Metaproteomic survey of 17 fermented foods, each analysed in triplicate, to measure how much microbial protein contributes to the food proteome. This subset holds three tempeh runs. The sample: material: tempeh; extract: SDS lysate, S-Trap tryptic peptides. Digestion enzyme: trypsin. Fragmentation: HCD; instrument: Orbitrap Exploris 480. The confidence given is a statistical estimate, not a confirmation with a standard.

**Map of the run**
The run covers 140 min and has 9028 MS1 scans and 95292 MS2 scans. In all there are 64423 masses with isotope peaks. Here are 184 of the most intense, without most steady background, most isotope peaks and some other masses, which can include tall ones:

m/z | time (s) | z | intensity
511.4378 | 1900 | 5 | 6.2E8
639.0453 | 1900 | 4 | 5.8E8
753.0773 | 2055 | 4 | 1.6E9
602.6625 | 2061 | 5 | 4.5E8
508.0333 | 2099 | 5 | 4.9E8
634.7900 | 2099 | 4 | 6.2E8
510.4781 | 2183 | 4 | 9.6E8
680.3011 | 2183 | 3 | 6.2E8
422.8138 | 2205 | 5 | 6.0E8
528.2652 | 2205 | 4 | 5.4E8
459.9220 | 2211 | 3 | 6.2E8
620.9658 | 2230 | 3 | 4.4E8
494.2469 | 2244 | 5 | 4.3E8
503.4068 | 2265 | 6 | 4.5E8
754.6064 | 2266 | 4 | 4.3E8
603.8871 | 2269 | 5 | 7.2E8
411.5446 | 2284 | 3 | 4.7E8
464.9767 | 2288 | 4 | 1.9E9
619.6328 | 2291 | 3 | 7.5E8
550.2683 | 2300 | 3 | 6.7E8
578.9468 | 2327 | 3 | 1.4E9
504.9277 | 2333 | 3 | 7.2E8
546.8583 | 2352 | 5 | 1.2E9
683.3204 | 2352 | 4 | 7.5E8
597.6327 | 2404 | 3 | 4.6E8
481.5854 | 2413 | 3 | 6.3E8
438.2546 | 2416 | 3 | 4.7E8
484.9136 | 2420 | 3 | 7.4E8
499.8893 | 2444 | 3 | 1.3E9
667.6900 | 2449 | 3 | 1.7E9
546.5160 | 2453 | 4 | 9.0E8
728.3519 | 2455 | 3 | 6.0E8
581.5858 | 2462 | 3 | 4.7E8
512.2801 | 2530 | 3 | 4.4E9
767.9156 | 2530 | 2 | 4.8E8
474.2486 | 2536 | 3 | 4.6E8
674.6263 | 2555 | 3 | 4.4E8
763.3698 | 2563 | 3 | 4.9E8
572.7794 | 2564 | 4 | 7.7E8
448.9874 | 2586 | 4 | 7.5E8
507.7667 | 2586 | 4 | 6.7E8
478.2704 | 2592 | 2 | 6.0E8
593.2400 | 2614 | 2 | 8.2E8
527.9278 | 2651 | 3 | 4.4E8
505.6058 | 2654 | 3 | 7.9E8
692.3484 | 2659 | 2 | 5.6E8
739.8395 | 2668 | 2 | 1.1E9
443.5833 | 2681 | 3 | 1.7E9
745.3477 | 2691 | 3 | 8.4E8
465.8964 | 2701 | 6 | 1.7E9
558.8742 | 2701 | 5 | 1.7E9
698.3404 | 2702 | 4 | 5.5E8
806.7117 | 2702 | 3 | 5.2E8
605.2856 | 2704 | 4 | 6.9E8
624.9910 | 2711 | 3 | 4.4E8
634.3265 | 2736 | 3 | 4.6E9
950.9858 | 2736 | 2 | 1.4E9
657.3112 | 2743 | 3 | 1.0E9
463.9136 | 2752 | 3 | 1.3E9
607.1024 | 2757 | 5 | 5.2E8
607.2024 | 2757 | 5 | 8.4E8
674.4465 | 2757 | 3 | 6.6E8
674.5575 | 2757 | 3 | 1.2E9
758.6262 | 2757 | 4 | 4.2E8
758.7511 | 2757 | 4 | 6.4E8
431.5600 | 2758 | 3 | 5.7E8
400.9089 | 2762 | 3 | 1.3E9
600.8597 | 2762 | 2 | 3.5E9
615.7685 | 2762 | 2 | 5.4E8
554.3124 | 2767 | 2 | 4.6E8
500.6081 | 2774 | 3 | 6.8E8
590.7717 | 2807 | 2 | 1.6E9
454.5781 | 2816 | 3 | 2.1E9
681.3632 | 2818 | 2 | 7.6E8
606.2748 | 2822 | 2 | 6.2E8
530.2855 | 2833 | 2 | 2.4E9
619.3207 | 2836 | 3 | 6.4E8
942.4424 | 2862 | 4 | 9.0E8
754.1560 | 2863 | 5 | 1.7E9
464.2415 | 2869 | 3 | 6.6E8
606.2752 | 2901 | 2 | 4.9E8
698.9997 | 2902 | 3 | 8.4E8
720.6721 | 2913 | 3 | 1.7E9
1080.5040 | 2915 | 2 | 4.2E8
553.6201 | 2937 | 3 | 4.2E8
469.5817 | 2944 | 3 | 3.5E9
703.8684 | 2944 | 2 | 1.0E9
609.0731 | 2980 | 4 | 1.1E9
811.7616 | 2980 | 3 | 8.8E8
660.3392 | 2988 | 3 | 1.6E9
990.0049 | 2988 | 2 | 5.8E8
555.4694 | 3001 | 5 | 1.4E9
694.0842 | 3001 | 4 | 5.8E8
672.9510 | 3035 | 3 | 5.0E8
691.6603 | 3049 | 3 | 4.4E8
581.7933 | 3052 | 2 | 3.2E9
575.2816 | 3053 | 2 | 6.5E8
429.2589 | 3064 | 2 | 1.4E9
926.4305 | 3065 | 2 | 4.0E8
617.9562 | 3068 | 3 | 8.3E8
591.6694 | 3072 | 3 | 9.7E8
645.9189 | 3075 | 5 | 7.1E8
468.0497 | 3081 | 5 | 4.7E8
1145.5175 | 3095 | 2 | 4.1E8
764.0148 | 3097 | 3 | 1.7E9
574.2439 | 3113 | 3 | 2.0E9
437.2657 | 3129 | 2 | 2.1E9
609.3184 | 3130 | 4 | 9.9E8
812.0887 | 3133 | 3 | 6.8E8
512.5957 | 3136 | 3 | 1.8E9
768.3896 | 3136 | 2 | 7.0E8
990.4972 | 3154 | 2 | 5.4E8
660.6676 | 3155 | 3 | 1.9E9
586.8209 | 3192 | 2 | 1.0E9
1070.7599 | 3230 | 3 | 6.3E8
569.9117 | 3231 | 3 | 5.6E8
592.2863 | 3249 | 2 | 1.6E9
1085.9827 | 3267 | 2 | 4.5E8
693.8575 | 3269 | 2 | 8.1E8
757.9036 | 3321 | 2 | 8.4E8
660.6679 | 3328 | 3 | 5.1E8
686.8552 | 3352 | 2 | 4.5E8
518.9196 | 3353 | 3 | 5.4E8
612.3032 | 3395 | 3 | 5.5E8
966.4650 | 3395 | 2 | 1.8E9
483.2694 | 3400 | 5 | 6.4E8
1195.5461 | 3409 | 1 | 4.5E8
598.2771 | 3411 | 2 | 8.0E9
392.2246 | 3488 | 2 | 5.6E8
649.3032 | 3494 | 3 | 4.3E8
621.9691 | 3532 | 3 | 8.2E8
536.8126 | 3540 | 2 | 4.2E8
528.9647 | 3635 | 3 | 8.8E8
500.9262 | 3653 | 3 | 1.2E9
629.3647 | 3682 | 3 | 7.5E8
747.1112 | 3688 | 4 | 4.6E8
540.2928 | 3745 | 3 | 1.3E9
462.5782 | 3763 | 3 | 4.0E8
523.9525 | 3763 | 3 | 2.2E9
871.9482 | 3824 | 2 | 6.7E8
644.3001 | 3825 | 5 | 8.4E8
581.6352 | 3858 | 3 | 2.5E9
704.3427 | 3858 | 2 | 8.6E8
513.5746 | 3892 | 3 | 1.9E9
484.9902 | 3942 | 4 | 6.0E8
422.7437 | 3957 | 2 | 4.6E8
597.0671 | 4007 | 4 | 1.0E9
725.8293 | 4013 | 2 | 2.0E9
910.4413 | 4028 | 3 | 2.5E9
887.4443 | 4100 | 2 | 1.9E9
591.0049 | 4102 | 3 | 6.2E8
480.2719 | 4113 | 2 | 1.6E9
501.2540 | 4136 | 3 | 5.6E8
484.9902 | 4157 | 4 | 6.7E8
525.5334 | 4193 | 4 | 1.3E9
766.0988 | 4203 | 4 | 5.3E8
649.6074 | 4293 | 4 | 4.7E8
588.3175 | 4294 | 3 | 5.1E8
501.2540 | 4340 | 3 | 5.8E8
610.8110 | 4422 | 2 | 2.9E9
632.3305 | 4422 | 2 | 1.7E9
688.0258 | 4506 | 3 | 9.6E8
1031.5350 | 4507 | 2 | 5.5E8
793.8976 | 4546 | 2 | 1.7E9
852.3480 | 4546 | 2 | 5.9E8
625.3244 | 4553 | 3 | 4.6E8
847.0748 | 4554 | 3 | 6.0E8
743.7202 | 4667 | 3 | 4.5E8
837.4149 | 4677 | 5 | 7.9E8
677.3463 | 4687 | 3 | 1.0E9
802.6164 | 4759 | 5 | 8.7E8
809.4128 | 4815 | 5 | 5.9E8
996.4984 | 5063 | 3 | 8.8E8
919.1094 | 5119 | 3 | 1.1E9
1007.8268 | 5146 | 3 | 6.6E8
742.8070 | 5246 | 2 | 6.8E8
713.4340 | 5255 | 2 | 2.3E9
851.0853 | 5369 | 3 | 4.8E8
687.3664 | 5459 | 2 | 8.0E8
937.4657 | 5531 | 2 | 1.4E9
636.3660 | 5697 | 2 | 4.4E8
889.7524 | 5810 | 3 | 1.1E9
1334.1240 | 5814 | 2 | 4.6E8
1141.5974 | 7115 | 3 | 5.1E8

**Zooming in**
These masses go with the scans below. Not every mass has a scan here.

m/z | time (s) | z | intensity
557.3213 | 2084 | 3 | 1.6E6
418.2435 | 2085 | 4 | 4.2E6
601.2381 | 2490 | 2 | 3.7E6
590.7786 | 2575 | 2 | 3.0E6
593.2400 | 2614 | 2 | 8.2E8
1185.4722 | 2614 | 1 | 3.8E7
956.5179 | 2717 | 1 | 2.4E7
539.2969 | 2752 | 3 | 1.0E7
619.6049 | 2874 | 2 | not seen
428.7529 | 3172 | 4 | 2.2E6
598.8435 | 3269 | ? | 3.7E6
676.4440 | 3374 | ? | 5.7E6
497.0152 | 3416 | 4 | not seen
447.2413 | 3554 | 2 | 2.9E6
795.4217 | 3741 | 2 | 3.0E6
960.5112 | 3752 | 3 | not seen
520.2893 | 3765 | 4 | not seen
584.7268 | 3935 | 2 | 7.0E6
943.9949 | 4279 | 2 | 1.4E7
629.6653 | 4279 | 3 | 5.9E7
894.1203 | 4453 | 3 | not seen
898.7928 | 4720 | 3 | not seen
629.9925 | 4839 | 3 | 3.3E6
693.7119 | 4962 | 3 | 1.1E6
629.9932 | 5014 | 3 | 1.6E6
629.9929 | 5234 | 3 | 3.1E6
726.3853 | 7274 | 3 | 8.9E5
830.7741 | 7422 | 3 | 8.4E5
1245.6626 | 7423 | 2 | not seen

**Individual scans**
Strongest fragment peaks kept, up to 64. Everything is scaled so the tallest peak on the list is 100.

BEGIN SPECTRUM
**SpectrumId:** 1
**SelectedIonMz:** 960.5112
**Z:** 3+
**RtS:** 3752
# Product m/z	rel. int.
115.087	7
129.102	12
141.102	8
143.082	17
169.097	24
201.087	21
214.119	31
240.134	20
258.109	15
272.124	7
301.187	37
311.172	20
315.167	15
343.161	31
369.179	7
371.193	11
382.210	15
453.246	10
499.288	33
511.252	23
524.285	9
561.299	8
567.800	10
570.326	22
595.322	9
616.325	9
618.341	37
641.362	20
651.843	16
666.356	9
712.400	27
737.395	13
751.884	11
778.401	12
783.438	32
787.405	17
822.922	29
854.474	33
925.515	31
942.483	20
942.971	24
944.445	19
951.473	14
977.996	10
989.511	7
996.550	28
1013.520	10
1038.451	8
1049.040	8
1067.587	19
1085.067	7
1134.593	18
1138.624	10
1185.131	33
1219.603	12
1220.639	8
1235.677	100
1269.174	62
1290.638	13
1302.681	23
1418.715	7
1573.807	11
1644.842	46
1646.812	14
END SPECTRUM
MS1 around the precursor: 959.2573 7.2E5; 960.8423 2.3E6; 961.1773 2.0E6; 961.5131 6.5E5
Ion assignments: y(3) (301.19), y(5) (499.29), y(6) (570.33), y(7) (641.36), y(8) (712.40), y(9) (783.44), y(10) (854.47), y(11) (925.52), y(12) (996.55), y(13) (1067.59), y(14) (1138.62), y(15) (1235.68), y(15)^2 (618.34), y(27)^2 (1185.13), y(29)^2 (1269.17), b(2) (143.08), b(3) (214.12), b(4) (343.16), b(6) (511.25), b(16)^2 (751.88), b(17) (1573.81), b(17)^2 (787.41), b(18) (1644.84), b(18)^2 (822.92), b(21)^2 (942.48), b(22)^2 (978.00), b(23)^2 (1013.52), b(24)^2 (1049.04), y(1)-18 (129.10), y(14)-17^2 (561.30), b(17)-18^2 (778.40), a(2) (115.09), a(4) (315.17), internal PA-28 (141.10), internal PA (169.10), internal AE (201.09), internal AAP (240.13), internal AAE (272.12), internal AAPA (311.17), internal AAEP (369.18), internal PAAAA (382.21), internal PAAAAA (453.25)
Peptide candidates:
1) AAAEPAPPARPLESGSAAPAAAAAAAAAPTPGK: 0.99

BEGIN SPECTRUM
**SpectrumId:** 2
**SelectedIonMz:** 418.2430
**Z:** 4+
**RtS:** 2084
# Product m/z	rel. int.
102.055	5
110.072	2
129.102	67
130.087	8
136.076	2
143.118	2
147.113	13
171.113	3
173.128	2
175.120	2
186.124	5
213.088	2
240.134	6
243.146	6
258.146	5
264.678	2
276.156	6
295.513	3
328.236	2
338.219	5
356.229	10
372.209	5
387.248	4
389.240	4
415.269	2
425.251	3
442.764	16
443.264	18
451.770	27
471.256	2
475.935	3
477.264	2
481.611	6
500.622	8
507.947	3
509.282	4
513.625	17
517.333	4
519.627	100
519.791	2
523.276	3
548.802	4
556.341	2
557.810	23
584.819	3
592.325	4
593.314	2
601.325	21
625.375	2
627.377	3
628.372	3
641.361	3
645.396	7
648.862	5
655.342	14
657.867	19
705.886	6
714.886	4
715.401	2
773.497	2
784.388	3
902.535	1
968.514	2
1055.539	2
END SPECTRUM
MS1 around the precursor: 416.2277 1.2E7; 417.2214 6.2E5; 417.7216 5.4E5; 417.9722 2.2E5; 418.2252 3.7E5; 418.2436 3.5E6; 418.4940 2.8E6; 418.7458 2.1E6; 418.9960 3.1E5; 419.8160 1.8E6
Ion assignments: y(1) (147.11), y(2) (276.16), y(3) (389.24), y(4) (517.33), y(5) (645.40), y(6) (773.50), y(6)^2 (387.25), y(7) (902.54), y(7)^2 (451.77), y(8)^2 (509.28), y(9)^2 (557.81), y(9)^3 (372.21), y(10)^2 (601.33), y(11)^2 (657.87), y(12)^3 (481.61), y(13)^3 (500.62), y(14)^3 (519.63), b(2) (171.11), b(4) (356.23), b(6) (556.34), b(12)^2 (641.36), y(1)-18 (129.10), y(1)-17 (130.09), y(2)-18 (258.15), y(5)-18 (627.38), y(5)-17 (628.37), y(7)-18^2 (442.76), y(9)-18^2 (548.80), y(10)-18^2 (592.33), y(11)-18^2 (648.86), b(4)-18 (338.22), a(2) (143.12), a(4) (328.24), internal GK (186.12), internal PD (213.09), internal GGK (243.15), immonium E (102.06)
Peptide candidates:
1) IGGKLSPDEKQKIEK: 0.99

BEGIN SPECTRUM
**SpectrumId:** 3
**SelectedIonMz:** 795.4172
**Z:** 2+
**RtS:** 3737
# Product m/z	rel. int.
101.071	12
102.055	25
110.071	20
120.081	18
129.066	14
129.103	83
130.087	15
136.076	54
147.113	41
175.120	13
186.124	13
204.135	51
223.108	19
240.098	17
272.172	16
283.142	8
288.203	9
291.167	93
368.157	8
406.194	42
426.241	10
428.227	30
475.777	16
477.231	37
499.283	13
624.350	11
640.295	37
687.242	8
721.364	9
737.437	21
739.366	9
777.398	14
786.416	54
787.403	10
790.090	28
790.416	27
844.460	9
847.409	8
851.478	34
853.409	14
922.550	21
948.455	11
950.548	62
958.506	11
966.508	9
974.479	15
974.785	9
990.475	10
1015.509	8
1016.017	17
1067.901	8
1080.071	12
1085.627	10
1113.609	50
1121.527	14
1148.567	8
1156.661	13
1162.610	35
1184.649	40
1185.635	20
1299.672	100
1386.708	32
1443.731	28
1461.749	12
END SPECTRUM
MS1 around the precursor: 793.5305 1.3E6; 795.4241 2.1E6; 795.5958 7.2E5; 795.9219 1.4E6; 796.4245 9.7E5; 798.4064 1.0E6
Ion assignments: none made
Peptide candidates: unknown

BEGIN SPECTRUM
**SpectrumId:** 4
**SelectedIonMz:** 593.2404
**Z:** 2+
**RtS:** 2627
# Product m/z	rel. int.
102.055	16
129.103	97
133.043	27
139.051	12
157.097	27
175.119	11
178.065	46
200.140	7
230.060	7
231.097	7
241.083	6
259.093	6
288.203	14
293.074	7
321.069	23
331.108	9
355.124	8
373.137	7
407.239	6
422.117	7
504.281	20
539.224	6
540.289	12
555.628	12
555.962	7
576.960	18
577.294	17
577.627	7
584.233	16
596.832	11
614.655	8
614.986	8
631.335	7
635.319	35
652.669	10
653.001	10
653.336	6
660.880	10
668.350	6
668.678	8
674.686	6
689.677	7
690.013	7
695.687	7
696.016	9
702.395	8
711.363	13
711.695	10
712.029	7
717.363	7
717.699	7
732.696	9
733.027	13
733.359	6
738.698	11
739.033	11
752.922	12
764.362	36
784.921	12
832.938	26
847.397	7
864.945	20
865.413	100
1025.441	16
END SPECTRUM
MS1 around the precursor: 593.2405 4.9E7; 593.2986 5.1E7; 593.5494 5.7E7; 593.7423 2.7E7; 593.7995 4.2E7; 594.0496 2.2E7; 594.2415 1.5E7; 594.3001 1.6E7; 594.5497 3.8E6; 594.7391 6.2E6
Ion assignments: y(1) (175.12), y(2) (288.20), y(4) (504.28), y(5) (635.32), y(6) (764.36), y(7) (865.41), y(8) (1025.44), b(2) (321.07), b(3) (422.12), y(7)-18 (847.40), a(1) (133.04), a(2) (293.07), precursor-18^2 (584.23), immonium E (102.06)
Peptide candidates:
1) C[+57.0215]C[+57.0215]TEMSELR: 0.99

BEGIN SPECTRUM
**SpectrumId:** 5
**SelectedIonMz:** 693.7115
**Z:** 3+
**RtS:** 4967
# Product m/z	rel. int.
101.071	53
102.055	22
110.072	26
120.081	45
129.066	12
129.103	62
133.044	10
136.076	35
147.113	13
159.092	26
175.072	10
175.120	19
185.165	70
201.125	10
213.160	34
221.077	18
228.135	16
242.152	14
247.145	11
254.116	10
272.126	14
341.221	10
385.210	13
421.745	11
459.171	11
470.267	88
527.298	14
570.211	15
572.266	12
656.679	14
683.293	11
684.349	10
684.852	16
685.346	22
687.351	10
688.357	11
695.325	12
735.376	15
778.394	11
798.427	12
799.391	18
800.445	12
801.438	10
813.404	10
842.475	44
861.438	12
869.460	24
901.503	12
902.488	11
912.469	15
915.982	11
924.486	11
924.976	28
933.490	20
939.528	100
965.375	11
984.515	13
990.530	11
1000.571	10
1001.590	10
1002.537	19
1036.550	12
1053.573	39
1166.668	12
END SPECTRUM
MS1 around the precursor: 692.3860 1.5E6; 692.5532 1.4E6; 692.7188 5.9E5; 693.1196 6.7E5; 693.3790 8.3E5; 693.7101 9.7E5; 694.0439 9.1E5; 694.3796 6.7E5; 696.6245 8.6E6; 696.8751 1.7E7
Ion assignments: y(1) (175.12), y(7) (842.48), y(7)^2 (421.75), y(8) (939.53), y(8)^2 (470.27), y(9) (1053.57), y(9)^2 (527.30), y(10) (1166.67), y(15)^2 (869.46), y(16)^2 (933.49), b(2) (213.16), b(3) (341.22), b(6) (684.35), b(7) (799.39), b(8) (912.47), y(9)-17 (1036.55), y(16)-18^2 (924.49), y(16)-17^2 (924.98), a(2) (185.17), internal LN (228.14), internal LQ (242.15), internal N[+0.9840]DID (459.17), immonium Q (101.07), immonium E (102.06), b(6) 13C (685.35)
Peptide candidates:
1) VLQN[+0.9840]DIDLLNPPAELEKR picked at isotope +1: 0.90

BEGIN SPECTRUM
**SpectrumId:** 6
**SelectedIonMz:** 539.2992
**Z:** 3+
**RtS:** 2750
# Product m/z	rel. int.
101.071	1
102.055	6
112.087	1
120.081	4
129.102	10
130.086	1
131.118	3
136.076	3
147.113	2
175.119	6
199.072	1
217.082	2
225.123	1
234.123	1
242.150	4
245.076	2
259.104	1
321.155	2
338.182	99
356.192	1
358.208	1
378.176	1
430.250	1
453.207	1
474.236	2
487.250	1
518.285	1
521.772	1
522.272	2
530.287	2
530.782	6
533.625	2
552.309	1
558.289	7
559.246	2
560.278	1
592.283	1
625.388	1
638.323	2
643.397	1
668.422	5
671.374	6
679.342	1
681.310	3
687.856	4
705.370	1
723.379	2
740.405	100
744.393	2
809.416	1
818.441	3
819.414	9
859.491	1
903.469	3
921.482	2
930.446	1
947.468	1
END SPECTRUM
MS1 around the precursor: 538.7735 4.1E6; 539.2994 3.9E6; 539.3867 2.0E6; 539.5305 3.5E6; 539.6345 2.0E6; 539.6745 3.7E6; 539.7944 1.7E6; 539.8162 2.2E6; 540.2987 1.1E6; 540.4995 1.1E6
Ion assignments: y(1) (147.11), y(7) (809.42), y(9)^2 (560.28), y(11)^2 (638.32), y(12)^2 (687.86), y(13)^2 (744.39), y(1)-18 (129.10), y(1)-17 (130.09), y(12)-17^2 (679.34), precursor-17^3 (533.63), immonium E (102.06), immonium F (120.08), immonium Y (136.08)
Peptide candidates:
1) KIVGVFYKGNEYAK: 0.90

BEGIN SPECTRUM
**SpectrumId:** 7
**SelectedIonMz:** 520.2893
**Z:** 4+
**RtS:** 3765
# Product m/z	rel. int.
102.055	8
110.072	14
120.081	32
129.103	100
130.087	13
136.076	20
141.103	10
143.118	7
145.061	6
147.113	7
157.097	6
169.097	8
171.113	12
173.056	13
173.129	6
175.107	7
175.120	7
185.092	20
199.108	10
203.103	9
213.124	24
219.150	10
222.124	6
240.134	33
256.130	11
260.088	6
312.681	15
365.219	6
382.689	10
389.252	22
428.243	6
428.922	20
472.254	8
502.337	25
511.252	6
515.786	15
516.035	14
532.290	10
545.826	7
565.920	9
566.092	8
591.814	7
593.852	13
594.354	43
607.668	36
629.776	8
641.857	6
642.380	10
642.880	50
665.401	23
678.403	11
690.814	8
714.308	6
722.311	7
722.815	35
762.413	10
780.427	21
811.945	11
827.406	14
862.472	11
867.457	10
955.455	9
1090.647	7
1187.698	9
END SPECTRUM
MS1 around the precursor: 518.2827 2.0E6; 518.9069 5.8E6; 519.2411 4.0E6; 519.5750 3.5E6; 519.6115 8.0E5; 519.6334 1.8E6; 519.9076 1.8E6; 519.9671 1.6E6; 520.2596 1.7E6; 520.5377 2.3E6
Ion assignments: y(1) (147.11), y(3) (365.22), y(5)^2 (312.68), y(8) (955.46), y(10)^2 (591.81), y(13)^2 (762.41), y(14)^2 (811.95), y(15)^2 (862.47), y(16)^3 (607.67), y(1)-18 (129.10), y(1)-17 (130.09), b(2)-18 (240.13), b(3)-18^2 (169.10), a(1) (102.06), precursor-18^4 (515.79), precursor-17^4 (516.04), immonium F (120.08)
Peptide candidates:
1) EKPTVELVKVTDDMKAFK: 0.99
Probably mixed in: DGSDYITLR, charge 2, m/z 520.26; its peaks: b(2) (173.06), y(1) (175.12), b(3) (260.09), y(3) (389.25), y(4) (502.34), y(5) (665.40), y(6) (780.43), y(7) (867.46)

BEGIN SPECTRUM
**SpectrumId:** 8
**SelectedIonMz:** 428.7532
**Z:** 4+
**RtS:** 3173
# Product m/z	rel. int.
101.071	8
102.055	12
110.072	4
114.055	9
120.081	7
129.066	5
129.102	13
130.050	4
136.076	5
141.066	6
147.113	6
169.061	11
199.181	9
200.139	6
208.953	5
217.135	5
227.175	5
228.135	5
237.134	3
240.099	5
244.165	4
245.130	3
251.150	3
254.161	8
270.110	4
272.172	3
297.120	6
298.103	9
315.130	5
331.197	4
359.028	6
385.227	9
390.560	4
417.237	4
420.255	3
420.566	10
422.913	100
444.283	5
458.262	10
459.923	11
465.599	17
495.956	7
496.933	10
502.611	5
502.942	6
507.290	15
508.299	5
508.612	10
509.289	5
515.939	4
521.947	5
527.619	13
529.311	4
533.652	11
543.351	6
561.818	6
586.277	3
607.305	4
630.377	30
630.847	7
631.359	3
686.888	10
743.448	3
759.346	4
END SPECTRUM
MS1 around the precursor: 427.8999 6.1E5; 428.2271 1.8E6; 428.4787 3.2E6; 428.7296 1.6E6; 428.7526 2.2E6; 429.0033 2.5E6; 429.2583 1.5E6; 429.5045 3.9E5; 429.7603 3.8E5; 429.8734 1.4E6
Ion assignments: y(1) (147.11), y(10)^2 (561.82), y(11)^3 (420.57), y(12)^2 (686.89), y(12)^3 (458.26), y(13)^3 (495.96), y(14)^3 (533.65), b(1) (114.06), y(1)-18 (129.10), immonium H (110.07), immonium F (120.08)
Peptide candidates:
1) [+42.0106]-ALILHATKTNKNAFK: 0.95

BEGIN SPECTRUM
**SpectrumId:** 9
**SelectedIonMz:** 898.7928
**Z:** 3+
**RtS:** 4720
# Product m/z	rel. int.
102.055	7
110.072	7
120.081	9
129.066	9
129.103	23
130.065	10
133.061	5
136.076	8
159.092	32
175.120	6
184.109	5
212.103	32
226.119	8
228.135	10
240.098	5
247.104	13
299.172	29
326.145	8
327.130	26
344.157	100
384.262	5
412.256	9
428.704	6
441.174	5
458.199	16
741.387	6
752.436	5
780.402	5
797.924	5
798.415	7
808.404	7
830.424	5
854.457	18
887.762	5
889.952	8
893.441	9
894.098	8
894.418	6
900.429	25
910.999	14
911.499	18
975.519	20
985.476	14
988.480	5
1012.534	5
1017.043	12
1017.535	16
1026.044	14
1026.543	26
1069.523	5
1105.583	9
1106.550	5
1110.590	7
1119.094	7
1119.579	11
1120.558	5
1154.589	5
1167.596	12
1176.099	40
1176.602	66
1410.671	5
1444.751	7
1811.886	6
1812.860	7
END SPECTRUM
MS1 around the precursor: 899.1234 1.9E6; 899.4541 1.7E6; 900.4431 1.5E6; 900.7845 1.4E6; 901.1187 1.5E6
Ion assignments: y(1) (133.06), y(2) (247.10), y(3) (344.16), y(4) (458.20), b(2) (228.14), b(3) (299.17), b(4) (412.26), b(7) (752.44), b(16)^2 (854.46), b(17)^2 (911.00), b(18)^2 (975.52), b(19)^2 (1026.04), b(20)^2 (1119.09), b(21)^2 (1176.10), y(3)-18 (326.15), y(3)-17 (327.13), y(4)-17 (441.17), b(19)-18^2 (1017.04), b(19)-17^2 (1017.54), b(21)-17^2 (1167.60), a(4) (384.26), internal NP-28 (184.11), internal NP (212.10), immonium E (102.06), immonium W (159.09), b(17)^2 13C (911.50), b(19)^2 13C (1026.54), b(21)^2 13C (1176.60)
Peptide candidates:
1) LNALKPDNRIESEGGLIETWNPNN: 0.99

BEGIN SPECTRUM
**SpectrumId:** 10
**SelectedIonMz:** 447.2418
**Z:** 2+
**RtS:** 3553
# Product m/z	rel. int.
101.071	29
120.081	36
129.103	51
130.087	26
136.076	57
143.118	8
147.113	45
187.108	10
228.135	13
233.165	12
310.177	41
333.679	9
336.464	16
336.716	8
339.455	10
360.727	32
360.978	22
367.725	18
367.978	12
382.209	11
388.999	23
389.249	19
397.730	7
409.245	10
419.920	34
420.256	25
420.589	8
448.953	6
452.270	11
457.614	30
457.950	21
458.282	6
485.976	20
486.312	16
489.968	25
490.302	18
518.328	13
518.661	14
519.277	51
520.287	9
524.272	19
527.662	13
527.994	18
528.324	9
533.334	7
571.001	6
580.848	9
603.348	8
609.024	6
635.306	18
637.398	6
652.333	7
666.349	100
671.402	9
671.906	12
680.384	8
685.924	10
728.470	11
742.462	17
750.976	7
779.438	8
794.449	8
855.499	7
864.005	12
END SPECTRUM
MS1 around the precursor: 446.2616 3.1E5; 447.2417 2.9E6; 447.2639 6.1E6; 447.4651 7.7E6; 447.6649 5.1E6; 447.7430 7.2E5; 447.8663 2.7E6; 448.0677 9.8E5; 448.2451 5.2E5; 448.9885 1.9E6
Ion assignments: y(1) (147.11), y(5) (519.28), y(6) (666.35), y(6)^2 (333.68), y(7) (779.44), b(3) (228.14), y(1)-18 (129.10), y(1)-17 (130.09), immonium F (120.08)
Peptide candidates:
1) GGLFGDSIK: 0.70
2) something unlisted: 0.30

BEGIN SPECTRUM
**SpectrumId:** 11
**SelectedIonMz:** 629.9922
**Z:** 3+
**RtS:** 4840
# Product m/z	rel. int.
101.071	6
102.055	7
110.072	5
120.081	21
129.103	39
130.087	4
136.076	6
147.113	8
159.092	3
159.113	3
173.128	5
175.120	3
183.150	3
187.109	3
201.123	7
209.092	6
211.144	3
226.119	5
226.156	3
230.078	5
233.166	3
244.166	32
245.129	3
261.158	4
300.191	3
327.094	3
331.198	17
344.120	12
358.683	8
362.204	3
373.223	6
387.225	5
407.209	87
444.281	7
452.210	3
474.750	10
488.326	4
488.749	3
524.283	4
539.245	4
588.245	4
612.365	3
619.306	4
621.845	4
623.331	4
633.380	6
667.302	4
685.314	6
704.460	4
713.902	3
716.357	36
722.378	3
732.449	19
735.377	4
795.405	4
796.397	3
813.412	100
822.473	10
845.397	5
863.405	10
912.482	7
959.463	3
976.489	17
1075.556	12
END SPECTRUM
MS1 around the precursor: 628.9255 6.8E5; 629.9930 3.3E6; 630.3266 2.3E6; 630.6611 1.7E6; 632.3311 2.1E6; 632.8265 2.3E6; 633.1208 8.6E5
Ion assignments: y(1) (147.11), y(3) (362.20), y(5) (619.31), y(6) (716.36), y(6)^2 (358.68), y(7) (813.41), y(7)^2 (407.21), y(8) (912.48), b(2) (230.08), b(3) (344.12), b(5) (588.25), b(7) (863.41), b(8) (976.49), b(8)^2 (488.75), b(9) (1075.56), y(1)-18 (129.10), y(1)-17 (130.09), y(7)-18 (795.41), b(3)-17 (327.09), b(7)-18 (845.40), b(8)-17 (959.46), internal PQ (226.12), internal FL-28 (233.17), internal PF (245.13), internal FL (261.16), internal PFK (373.22), internal KFLV (488.33), internal PPQES (539.25), internal PFKFL (633.38), internal PPQESQ (667.30), internal PFKFLV (732.45), immonium Q (101.07), immonium E (102.06), immonium F (120.08)
Peptide candidates:
1) N[+0.9840]NNPFKFLVPPQESQK: 0.50
2) NN[+0.9840]NPFKFLVPPQESQK: 0.50

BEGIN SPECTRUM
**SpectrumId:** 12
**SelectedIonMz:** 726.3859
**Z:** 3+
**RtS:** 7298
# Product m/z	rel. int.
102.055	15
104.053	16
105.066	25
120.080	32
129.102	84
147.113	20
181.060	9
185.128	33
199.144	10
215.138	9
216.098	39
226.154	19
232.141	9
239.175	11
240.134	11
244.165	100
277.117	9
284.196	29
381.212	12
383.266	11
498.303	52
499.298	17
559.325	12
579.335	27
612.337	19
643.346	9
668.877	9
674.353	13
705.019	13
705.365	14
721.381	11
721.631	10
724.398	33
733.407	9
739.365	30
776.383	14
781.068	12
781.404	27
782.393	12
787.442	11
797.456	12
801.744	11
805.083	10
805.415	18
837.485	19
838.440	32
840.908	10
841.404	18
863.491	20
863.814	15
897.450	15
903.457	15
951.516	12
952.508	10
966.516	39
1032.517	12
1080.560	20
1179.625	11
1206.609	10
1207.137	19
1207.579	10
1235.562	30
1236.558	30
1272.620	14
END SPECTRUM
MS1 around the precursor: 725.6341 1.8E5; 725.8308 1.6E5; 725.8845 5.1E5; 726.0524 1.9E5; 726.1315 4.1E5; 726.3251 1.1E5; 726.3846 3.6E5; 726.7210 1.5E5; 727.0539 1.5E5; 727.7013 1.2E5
Ion assignments: none made
Peptide candidates: no peptide assigned

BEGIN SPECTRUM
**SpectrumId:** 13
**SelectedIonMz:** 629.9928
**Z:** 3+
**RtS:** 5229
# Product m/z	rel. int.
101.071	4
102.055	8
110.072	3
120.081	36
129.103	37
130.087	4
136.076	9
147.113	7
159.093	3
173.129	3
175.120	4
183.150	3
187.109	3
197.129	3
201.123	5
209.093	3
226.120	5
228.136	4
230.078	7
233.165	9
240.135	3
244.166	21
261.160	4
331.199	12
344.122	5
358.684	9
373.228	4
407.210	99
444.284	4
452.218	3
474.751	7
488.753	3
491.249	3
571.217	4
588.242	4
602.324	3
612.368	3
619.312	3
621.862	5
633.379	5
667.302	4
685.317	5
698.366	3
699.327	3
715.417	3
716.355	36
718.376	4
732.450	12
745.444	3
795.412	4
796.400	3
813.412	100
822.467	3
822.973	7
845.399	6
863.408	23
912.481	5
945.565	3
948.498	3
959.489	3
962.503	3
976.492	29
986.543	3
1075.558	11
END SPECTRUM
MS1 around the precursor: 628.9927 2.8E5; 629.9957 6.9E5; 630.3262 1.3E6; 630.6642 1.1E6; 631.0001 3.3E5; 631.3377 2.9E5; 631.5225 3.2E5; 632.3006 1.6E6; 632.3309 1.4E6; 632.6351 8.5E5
Ion assignments: y(1) (147.11), y(4) (491.25), y(5) (619.31), y(6) (716.36), y(6)^2 (358.68), y(7) (813.41), y(7)^2 (407.21), y(8) (912.48), b(2) (230.08), b(3) (344.12), b(5) (588.24), b(7) (863.41), b(8) (976.49), b(8)^2 (488.75), b(9) (1075.56), y(1)-18 (129.10), y(1)-17 (130.09), y(6)-17 (699.33), b(5)-17 (571.22), b(7)-18 (845.40), a(8) (948.50), internal VP (197.13), internal PQ (226.12), internal FL-28 (233.17), internal FL (261.16), internal PPQE (452.22), internal PFKFL (633.38), internal PPQESQ (667.30), internal PFKFLV (732.45), immonium Q (101.07), immonium E (102.06), immonium F (120.08)
Peptide candidates:
1) NN[+0.9840]NPFKFLVPPQESQK: 0.50
2) N[+0.9840]NNPFKFLVPPQESQK: 0.45

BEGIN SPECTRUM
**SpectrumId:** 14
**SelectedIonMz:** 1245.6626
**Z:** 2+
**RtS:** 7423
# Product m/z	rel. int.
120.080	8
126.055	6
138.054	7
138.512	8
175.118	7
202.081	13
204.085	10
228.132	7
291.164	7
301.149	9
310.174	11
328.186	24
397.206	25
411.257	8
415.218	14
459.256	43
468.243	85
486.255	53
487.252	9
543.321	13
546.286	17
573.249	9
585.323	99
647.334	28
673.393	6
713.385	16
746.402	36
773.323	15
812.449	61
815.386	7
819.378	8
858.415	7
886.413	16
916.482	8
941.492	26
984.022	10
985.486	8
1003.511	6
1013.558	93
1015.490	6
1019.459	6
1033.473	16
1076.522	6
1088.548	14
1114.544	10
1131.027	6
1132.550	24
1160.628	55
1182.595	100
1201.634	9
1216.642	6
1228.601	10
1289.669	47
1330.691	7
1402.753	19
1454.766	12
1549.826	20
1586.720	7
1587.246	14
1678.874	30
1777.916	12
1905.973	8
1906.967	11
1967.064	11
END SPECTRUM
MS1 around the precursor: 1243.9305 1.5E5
Ion assignments: y(3) (291.16), y(5) (459.26), y(6) (546.29), y(7) (647.33), y(8) (746.40), y(11) (1013.56), y(12) (1160.63), y(13) (1289.67), y(14) (1402.75), y(15) (1549.83), y(16) (1678.87), b(3) (328.19), b(4) (415.22), b(5) (486.26), b(6) (585.32), b(7) (713.39), b(8) (812.45), b(9) (941.49), b(11) (1201.63), b(12) (1330.69), b(3)-18 (310.17), b(4)-18 (397.21), b(5)-18 (468.24), internal VQ (228.13), internal LEFP (487.25), immonium F (120.08)
Peptide candidates:
1) [+42.0106]-ATISAVQVEFLEFPAVVTSPASGK: 0.99

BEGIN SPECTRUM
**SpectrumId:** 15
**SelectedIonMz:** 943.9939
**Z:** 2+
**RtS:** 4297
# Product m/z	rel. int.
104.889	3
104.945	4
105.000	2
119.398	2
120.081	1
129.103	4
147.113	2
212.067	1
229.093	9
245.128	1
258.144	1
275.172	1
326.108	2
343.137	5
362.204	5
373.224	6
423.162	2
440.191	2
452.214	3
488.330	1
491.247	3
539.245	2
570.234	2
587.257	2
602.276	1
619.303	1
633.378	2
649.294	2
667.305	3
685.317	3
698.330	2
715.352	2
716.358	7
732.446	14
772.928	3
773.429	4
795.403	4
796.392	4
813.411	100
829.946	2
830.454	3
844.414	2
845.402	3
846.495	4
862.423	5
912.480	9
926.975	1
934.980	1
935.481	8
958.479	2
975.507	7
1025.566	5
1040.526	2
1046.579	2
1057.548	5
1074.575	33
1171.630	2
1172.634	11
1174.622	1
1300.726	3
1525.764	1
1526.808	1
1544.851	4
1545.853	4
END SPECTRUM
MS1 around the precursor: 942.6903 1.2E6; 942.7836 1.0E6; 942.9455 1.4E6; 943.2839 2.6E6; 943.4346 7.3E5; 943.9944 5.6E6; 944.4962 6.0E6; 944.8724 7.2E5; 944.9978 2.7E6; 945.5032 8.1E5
Ion assignments: y(1) (147.11), y(2) (275.17), y(3) (362.20), y(4) (491.25), y(5) (619.30), y(6) (716.36), y(7) (813.41), y(8) (912.48), y(9) (1025.57), y(10) (1172.63), y(11) (1300.73), y(13) (1544.85), y(13)^2 (772.93), y(14)^2 (829.95), b(2) (229.09), b(3) (343.14), b(4) (440.19), b(5) (587.26), b(6) (715.35), b(7) (862.42), b(8) (975.51), b(9) (1074.58), b(10) (1171.63), y(1)-18 (129.10), y(2)-17 (258.14), y(5)-17 (602.28), y(7)-18 (795.40), y(7)-17 (796.39), b(2)-17 (212.07), b(3)-17 (326.11), b(4)-17 (423.16), b(5)-17 (570.23), b(6)-17 (698.33), b(7)-18 (844.41), b(7)-17 (845.40), b(8)-17 (958.48), b(9)-17 (1057.55), a(9) (1046.58), precursor-18^2 (934.98), precursor-17^2 (935.48), internal PF (245.13), internal PFK (373.22), internal PPQE (452.21), internal PPQES (539.25), internal PFKFL (633.38), internal PPQESQ (667.31), internal PFKFLV (732.45), immonium F (120.08), y(13)^2 13C (773.43), y(14)^2 13C (830.45), y(13) 13C (1545.85)
Peptide candidates:
1) NNNPFKFLVPPQESQK: 0.99

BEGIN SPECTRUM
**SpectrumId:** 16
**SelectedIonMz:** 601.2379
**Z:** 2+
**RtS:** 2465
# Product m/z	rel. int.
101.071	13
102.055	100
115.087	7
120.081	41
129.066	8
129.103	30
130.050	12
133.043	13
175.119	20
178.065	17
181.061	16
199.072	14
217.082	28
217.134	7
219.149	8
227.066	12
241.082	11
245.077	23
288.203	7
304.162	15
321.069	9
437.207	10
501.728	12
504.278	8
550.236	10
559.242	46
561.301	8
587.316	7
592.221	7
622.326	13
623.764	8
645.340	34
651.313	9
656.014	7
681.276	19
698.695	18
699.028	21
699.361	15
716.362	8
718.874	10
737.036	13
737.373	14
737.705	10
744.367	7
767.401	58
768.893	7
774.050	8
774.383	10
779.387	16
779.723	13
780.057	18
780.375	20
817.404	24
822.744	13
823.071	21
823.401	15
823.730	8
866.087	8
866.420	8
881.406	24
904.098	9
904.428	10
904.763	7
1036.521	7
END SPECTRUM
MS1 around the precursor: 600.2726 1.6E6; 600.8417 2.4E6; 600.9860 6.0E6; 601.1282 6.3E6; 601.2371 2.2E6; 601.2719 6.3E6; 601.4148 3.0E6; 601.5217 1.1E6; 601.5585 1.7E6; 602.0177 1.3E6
Relative to scan 4, this peptide measures about 15.99 Da heavier. Shared peaks include scan 4's b(2), y(1), y(2) and y(4). Moved by the same mass: scan 4's y(5) to 651.31, y(7) to 881.41.
Ion assignments: y(1) (175.12), y(2) (288.20), y(4) (504.28), y(5) (651.31), y(7) (881.41), b(2) (321.07), y(5)-64 (587.32), y(6)-64 (716.36), y(7)-64 (817.40), a(1) (133.04), immonium E (102.06)
Peptide candidates:
1) C[+57.0215]C[+57.0215]TEM[+15.9949]SELR: 0.80
2) something unlisted: 0.20

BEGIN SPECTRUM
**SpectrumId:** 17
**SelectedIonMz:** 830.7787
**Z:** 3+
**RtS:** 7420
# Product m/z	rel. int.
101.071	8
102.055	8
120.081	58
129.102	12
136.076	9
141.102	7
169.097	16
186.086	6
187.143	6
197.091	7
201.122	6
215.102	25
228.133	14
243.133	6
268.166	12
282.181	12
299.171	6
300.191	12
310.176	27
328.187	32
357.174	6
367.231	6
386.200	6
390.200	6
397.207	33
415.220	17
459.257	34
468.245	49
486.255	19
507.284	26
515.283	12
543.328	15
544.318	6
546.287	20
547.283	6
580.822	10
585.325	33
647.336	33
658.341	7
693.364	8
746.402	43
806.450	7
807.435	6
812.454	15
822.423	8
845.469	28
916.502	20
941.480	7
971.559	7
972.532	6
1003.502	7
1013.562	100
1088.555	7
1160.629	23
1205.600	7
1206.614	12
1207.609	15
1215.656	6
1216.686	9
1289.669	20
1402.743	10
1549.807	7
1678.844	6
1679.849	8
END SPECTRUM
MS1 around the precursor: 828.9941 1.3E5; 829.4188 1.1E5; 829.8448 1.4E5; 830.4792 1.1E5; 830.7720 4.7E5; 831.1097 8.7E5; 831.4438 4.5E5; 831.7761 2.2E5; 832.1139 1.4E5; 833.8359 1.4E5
Same neutral mass as scan 14, in a different charge state and at about the same time. Shared peaks include scan 14's y(7), y(8), y(11), y(12), y(13), y(14), y(15) and y(16).
Ion assignments: y(5) (459.26), y(6) (546.29), y(7) (647.34), y(8) (746.40), y(9) (845.47), y(10) (916.50), y(11) (1013.56), y(11)^2 (507.28), y(12) (1160.63), y(12)^2 (580.82), y(13) (1289.67), y(14) (1402.74), y(15) (1549.81), y(16) (1678.84), b(2) (215.10), b(3) (328.19), b(4) (415.22), b(5) (486.26), b(6) (585.33), b(8) (812.45), b(9) (941.48), b(10) (1088.56), y(1)-18 (129.10), y(14)-17^2 (693.36), b(2)-18 (197.09), b(3)-18 (310.18), b(4)-18 (397.21), b(5)-18 (468.25), a(3) (300.19), internal PA-28 (141.10), internal PA (169.10), internal IS (201.12), internal VQ (228.13), internal LE (243.13), internal PAV (268.17), internal AVQ (299.17), internal QVE (357.17), internal PAVV (367.23), internal SAVQ (386.20), internal EFL (390.20), immonium Q (101.07), immonium E (102.06), immonium F (120.08), y(16) 13C (1679.85)
Peptide candidates:
1) [+42.0106]-ATISAVQVEFLEFPAVVTSPASGK: 0.99

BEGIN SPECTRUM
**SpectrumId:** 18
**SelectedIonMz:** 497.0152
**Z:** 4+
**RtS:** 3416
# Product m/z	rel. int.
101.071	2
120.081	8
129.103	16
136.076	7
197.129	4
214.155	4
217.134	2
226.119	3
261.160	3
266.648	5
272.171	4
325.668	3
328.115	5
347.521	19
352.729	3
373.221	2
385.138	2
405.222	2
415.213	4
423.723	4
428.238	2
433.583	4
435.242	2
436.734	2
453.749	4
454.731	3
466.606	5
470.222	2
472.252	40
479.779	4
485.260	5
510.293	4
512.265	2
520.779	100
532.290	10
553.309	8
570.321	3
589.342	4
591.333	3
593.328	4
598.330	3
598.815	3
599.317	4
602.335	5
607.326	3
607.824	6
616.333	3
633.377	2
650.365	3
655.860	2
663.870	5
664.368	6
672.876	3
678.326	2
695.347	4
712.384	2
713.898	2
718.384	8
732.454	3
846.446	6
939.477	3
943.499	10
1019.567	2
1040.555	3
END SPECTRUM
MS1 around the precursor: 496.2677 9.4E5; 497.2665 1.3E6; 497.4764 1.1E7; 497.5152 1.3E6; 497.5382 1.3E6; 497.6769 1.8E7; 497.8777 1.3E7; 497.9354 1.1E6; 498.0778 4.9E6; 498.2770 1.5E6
Ion assignments: y(2) (272.17), y(3) (435.24), y(4) (532.29), y(4)^2 (266.65), b(5) (599.32), b(8)^2 (453.75), b(9) (1019.57), b(9)^2 (510.29), b(11)^2 (602.34), b(13)^3 (485.26), b(2)-18 (197.13), b(11)-18^2 (593.33), b(13)-18^2 (718.38), immonium Y (136.08)
Peptide candidates:
1) TLNRNGLHLPSYSPYPR: 0.75
2) something unlisted: 0.25

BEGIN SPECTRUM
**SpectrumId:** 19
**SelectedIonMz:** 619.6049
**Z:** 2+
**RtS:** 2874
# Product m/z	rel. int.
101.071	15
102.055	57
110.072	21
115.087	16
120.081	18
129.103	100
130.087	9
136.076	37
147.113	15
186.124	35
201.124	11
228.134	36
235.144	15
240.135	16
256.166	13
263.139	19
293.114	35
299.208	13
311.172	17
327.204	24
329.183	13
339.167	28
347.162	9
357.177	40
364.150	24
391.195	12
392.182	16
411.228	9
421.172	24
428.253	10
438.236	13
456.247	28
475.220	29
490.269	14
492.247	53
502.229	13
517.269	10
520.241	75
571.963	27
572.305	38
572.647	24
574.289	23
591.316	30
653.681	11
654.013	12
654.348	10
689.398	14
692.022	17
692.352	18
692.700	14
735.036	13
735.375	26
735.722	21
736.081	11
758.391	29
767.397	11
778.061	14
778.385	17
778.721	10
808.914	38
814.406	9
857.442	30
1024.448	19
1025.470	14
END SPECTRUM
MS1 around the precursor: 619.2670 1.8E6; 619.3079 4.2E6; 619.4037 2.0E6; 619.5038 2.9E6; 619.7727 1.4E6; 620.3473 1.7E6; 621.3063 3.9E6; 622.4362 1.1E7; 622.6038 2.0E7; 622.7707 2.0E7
Ion assignments: none made
Peptide candidates: unknown

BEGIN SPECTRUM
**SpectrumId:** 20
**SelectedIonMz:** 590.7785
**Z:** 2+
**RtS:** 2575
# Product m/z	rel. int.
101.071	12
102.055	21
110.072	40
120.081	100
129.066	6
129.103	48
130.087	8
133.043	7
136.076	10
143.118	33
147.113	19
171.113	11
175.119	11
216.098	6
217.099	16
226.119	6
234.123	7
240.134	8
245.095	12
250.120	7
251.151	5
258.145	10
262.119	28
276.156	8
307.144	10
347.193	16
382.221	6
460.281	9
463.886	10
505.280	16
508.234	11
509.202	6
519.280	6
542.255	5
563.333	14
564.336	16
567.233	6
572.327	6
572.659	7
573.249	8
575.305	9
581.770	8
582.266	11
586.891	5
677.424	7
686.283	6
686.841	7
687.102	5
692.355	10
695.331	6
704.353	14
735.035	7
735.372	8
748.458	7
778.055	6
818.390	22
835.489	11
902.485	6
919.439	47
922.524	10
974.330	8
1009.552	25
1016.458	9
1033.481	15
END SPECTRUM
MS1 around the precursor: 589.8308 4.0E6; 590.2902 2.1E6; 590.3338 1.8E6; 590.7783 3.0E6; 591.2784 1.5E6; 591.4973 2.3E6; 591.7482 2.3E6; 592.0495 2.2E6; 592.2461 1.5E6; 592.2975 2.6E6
Ion assignments: y(1) (147.11), y(2) (276.16), y(3) (347.19), y(4) (460.28), y(5) (575.31), y(6) (704.35), y(7) (818.39), y(8) (919.44), y(9) (1033.48), b(2) (262.12), y(1)-18 (129.10), y(1)-17 (130.09), y(2)-18 (258.15), y(9)-17 (1016.46), y(9)-18^2 (508.23), b(2)-17 (245.10), a(2) (234.12), precursor-18^2 (581.77), precursor-17^2 (582.27), internal NT (216.10), immonium E (102.06), immonium F (120.08)
Peptide candidates:
1) FNTNEDIAEK: 0.99

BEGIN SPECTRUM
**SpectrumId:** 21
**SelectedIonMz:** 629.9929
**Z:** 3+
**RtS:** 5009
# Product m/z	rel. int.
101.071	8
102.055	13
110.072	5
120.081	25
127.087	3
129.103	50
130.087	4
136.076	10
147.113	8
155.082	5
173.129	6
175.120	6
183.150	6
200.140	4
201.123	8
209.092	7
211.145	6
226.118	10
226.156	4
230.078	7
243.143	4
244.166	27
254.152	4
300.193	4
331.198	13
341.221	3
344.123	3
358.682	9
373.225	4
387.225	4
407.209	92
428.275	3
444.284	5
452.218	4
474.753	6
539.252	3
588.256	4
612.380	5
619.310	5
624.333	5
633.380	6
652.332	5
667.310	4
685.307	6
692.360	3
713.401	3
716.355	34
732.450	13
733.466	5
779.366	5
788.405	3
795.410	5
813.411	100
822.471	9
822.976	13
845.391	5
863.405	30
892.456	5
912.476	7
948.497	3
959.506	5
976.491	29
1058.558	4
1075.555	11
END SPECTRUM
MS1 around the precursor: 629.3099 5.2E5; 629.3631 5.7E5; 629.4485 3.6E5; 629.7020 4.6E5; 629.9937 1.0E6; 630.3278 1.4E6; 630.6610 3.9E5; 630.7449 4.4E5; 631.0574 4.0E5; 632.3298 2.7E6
Compared with scan 15, this peptide measures about 0.98 Da heavier. Shared peaks include scan 15's y(1), y(5), y(6), y(7) and y(8). Shifted by that mass: that scan's b(2) to 230.08, b(3) to 344.12, b(7) to 863.41, b(8) to 976.49, b(9) to 1075.56.
Ion assignments: y(1) (147.11), y(5) (619.31), y(6) (716.36), y(6)^2 (358.68), y(7) (813.41), y(7)^2 (407.21), y(8) (912.48), b(2) (230.08), b(3) (344.12), b(7) (863.41), b(8) (976.49), b(9) (1075.56), y(1)-18 (129.10), y(1)-17 (130.09), y(7)-18 (795.41), b(7)-18 (845.39), a(8) (948.50), internal PQ (226.12), internal PFK (373.23), internal PFKFL (633.38), internal PPQESQ (667.31), internal PFKFLV (732.45), immonium Q (101.07), immonium E (102.06), immonium F (120.08)
Peptide candidates:
1) N[+0.9840]NNPFKFLVPPQESQK: 0.55
2) NN[+0.9840]NPFKFLVPPQESQK: 0.40

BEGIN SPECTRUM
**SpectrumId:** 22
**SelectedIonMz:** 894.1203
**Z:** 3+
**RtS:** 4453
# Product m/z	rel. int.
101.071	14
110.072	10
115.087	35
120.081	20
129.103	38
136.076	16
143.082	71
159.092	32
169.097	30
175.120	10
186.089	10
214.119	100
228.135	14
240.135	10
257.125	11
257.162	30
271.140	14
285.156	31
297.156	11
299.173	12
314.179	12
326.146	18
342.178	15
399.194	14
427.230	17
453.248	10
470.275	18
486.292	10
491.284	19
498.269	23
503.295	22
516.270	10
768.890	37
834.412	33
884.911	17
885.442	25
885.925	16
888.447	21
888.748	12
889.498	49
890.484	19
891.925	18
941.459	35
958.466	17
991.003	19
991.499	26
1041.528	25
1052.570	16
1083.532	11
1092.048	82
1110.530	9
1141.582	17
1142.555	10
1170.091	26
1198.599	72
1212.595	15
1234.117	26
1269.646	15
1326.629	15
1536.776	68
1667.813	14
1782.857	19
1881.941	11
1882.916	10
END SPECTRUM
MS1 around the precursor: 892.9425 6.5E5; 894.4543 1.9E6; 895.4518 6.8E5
Ion assignments: y(4) (491.28), y(8) (889.50), y(9) (1052.57), y(10) (1212.60), y(11) (1326.63), y(13) (1536.78), y(13)^2 (768.89), y(14) (1667.81), y(14)^2 (834.41), y(15) (1782.86), y(15)^2 (891.93), y(16)^2 (941.46), y(17)^2 (991.00), y(18)^2 (1041.53), y(19)^2 (1092.05), y(20)^2 (1141.58), y(21)^2 (1170.09), y(22)^2 (1198.60), y(23)^2 (1234.12), y(24)^2 (1269.65), b(2) (143.08), b(3) (214.12), b(4) (285.16), b(5) (342.18), b(6) (399.19), b(7) (498.27), y(1)-18 (129.10), y(19)-17^2 (1083.53), a(2) (115.09), a(4) (257.16), a(7) (470.28), precursor-17^3 (888.45), internal AGG (186.09), internal LN (228.14), internal AAGG (257.13), internal AAAG (271.14), immonium Y (136.08), y(17)^2 13C (991.50)
Peptide candidates:
1) AAAAGGVTTVVDMPLNC[+57.0215]YPTTVSKEK: 0.99

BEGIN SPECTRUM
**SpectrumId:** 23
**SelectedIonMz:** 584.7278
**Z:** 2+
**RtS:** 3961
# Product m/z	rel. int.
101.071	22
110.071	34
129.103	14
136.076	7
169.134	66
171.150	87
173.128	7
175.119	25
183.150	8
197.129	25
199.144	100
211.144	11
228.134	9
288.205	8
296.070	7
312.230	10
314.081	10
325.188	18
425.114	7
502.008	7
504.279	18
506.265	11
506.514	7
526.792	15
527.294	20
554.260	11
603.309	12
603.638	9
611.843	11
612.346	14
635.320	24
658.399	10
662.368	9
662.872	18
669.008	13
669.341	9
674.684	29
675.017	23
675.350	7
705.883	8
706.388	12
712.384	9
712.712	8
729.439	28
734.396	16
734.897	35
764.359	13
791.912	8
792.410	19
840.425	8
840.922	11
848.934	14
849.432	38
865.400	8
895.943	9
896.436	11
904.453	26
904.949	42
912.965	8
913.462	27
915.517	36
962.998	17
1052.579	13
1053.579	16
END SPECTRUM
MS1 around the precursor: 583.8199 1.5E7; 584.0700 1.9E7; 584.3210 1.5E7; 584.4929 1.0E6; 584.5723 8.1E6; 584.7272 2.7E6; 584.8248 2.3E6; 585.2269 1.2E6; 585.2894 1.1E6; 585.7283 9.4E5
Ion assignments: y(1) (175.12), y(2) (288.21), y(4) (504.28), y(5) (635.32), y(6) (764.36), y(7) (865.40)
Peptide candidates:
1) C[+39.9949]C[+57.0215]TEMSELR: 0.40
2) something unlisted: 0.60

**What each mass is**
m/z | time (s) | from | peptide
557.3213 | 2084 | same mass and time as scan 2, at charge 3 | IGGKLSPDEKQKIEK
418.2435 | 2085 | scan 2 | IGGKLSPDEKQKIEK
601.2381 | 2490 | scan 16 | C[+57.0215]C[+57.0215]TEM[+15.9949]SELR (uncertain)
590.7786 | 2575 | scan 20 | FNTNEDIAEK
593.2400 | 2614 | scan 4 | C[+57.0215]C[+57.0215]TEMSELR
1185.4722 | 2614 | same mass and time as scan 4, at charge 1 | C[+57.0215]C[+57.0215]TEMSELR
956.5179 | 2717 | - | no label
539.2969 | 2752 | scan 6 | KIVGVFYKGNEYAK
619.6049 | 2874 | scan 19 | no label
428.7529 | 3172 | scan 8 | [+42.0106]-ALILHATKTNKNAFK
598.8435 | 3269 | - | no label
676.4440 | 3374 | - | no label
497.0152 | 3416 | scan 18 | TLNRNGLHLPSYSPYPR (uncertain)
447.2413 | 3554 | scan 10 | GGLFGDSIK (uncertain)
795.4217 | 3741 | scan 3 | no label
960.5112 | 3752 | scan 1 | AAAEPAPPARPLESGSAAPAAAAAAAAAPTPGK
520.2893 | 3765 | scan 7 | EKPTVELVKVTDDMKAFK
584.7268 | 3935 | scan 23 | C[+39.9949]C[+57.0215]TEMSELR (only a guess)
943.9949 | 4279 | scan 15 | NNNPFKFLVPPQESQK
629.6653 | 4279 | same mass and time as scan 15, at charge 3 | NNNPFKFLVPPQESQK
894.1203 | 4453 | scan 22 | AAAAGGVTTVVDMPLNC[+57.0215]YPTTVSKEK
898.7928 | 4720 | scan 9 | LNALKPDNRIESEGGLIETWNPNN
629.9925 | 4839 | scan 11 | N[+0.9840]NNPFKFLVPPQESQK (site uncertain)
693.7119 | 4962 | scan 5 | VLQN[+0.9840]DIDLLNPPAELEKR picked at isotope +1
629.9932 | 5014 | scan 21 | N[+0.9840]NNPFKFLVPPQESQK (site uncertain)
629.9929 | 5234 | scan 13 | NN[+0.9840]NPFKFLVPPQESQK (site uncertain)
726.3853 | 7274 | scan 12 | no label
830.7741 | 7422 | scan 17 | [+42.0106]-ATISAVQVEFLEFPAVVTSPASGK
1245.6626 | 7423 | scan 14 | [+42.0106]-ATISAVQVEFLEFPAVVTSPASGK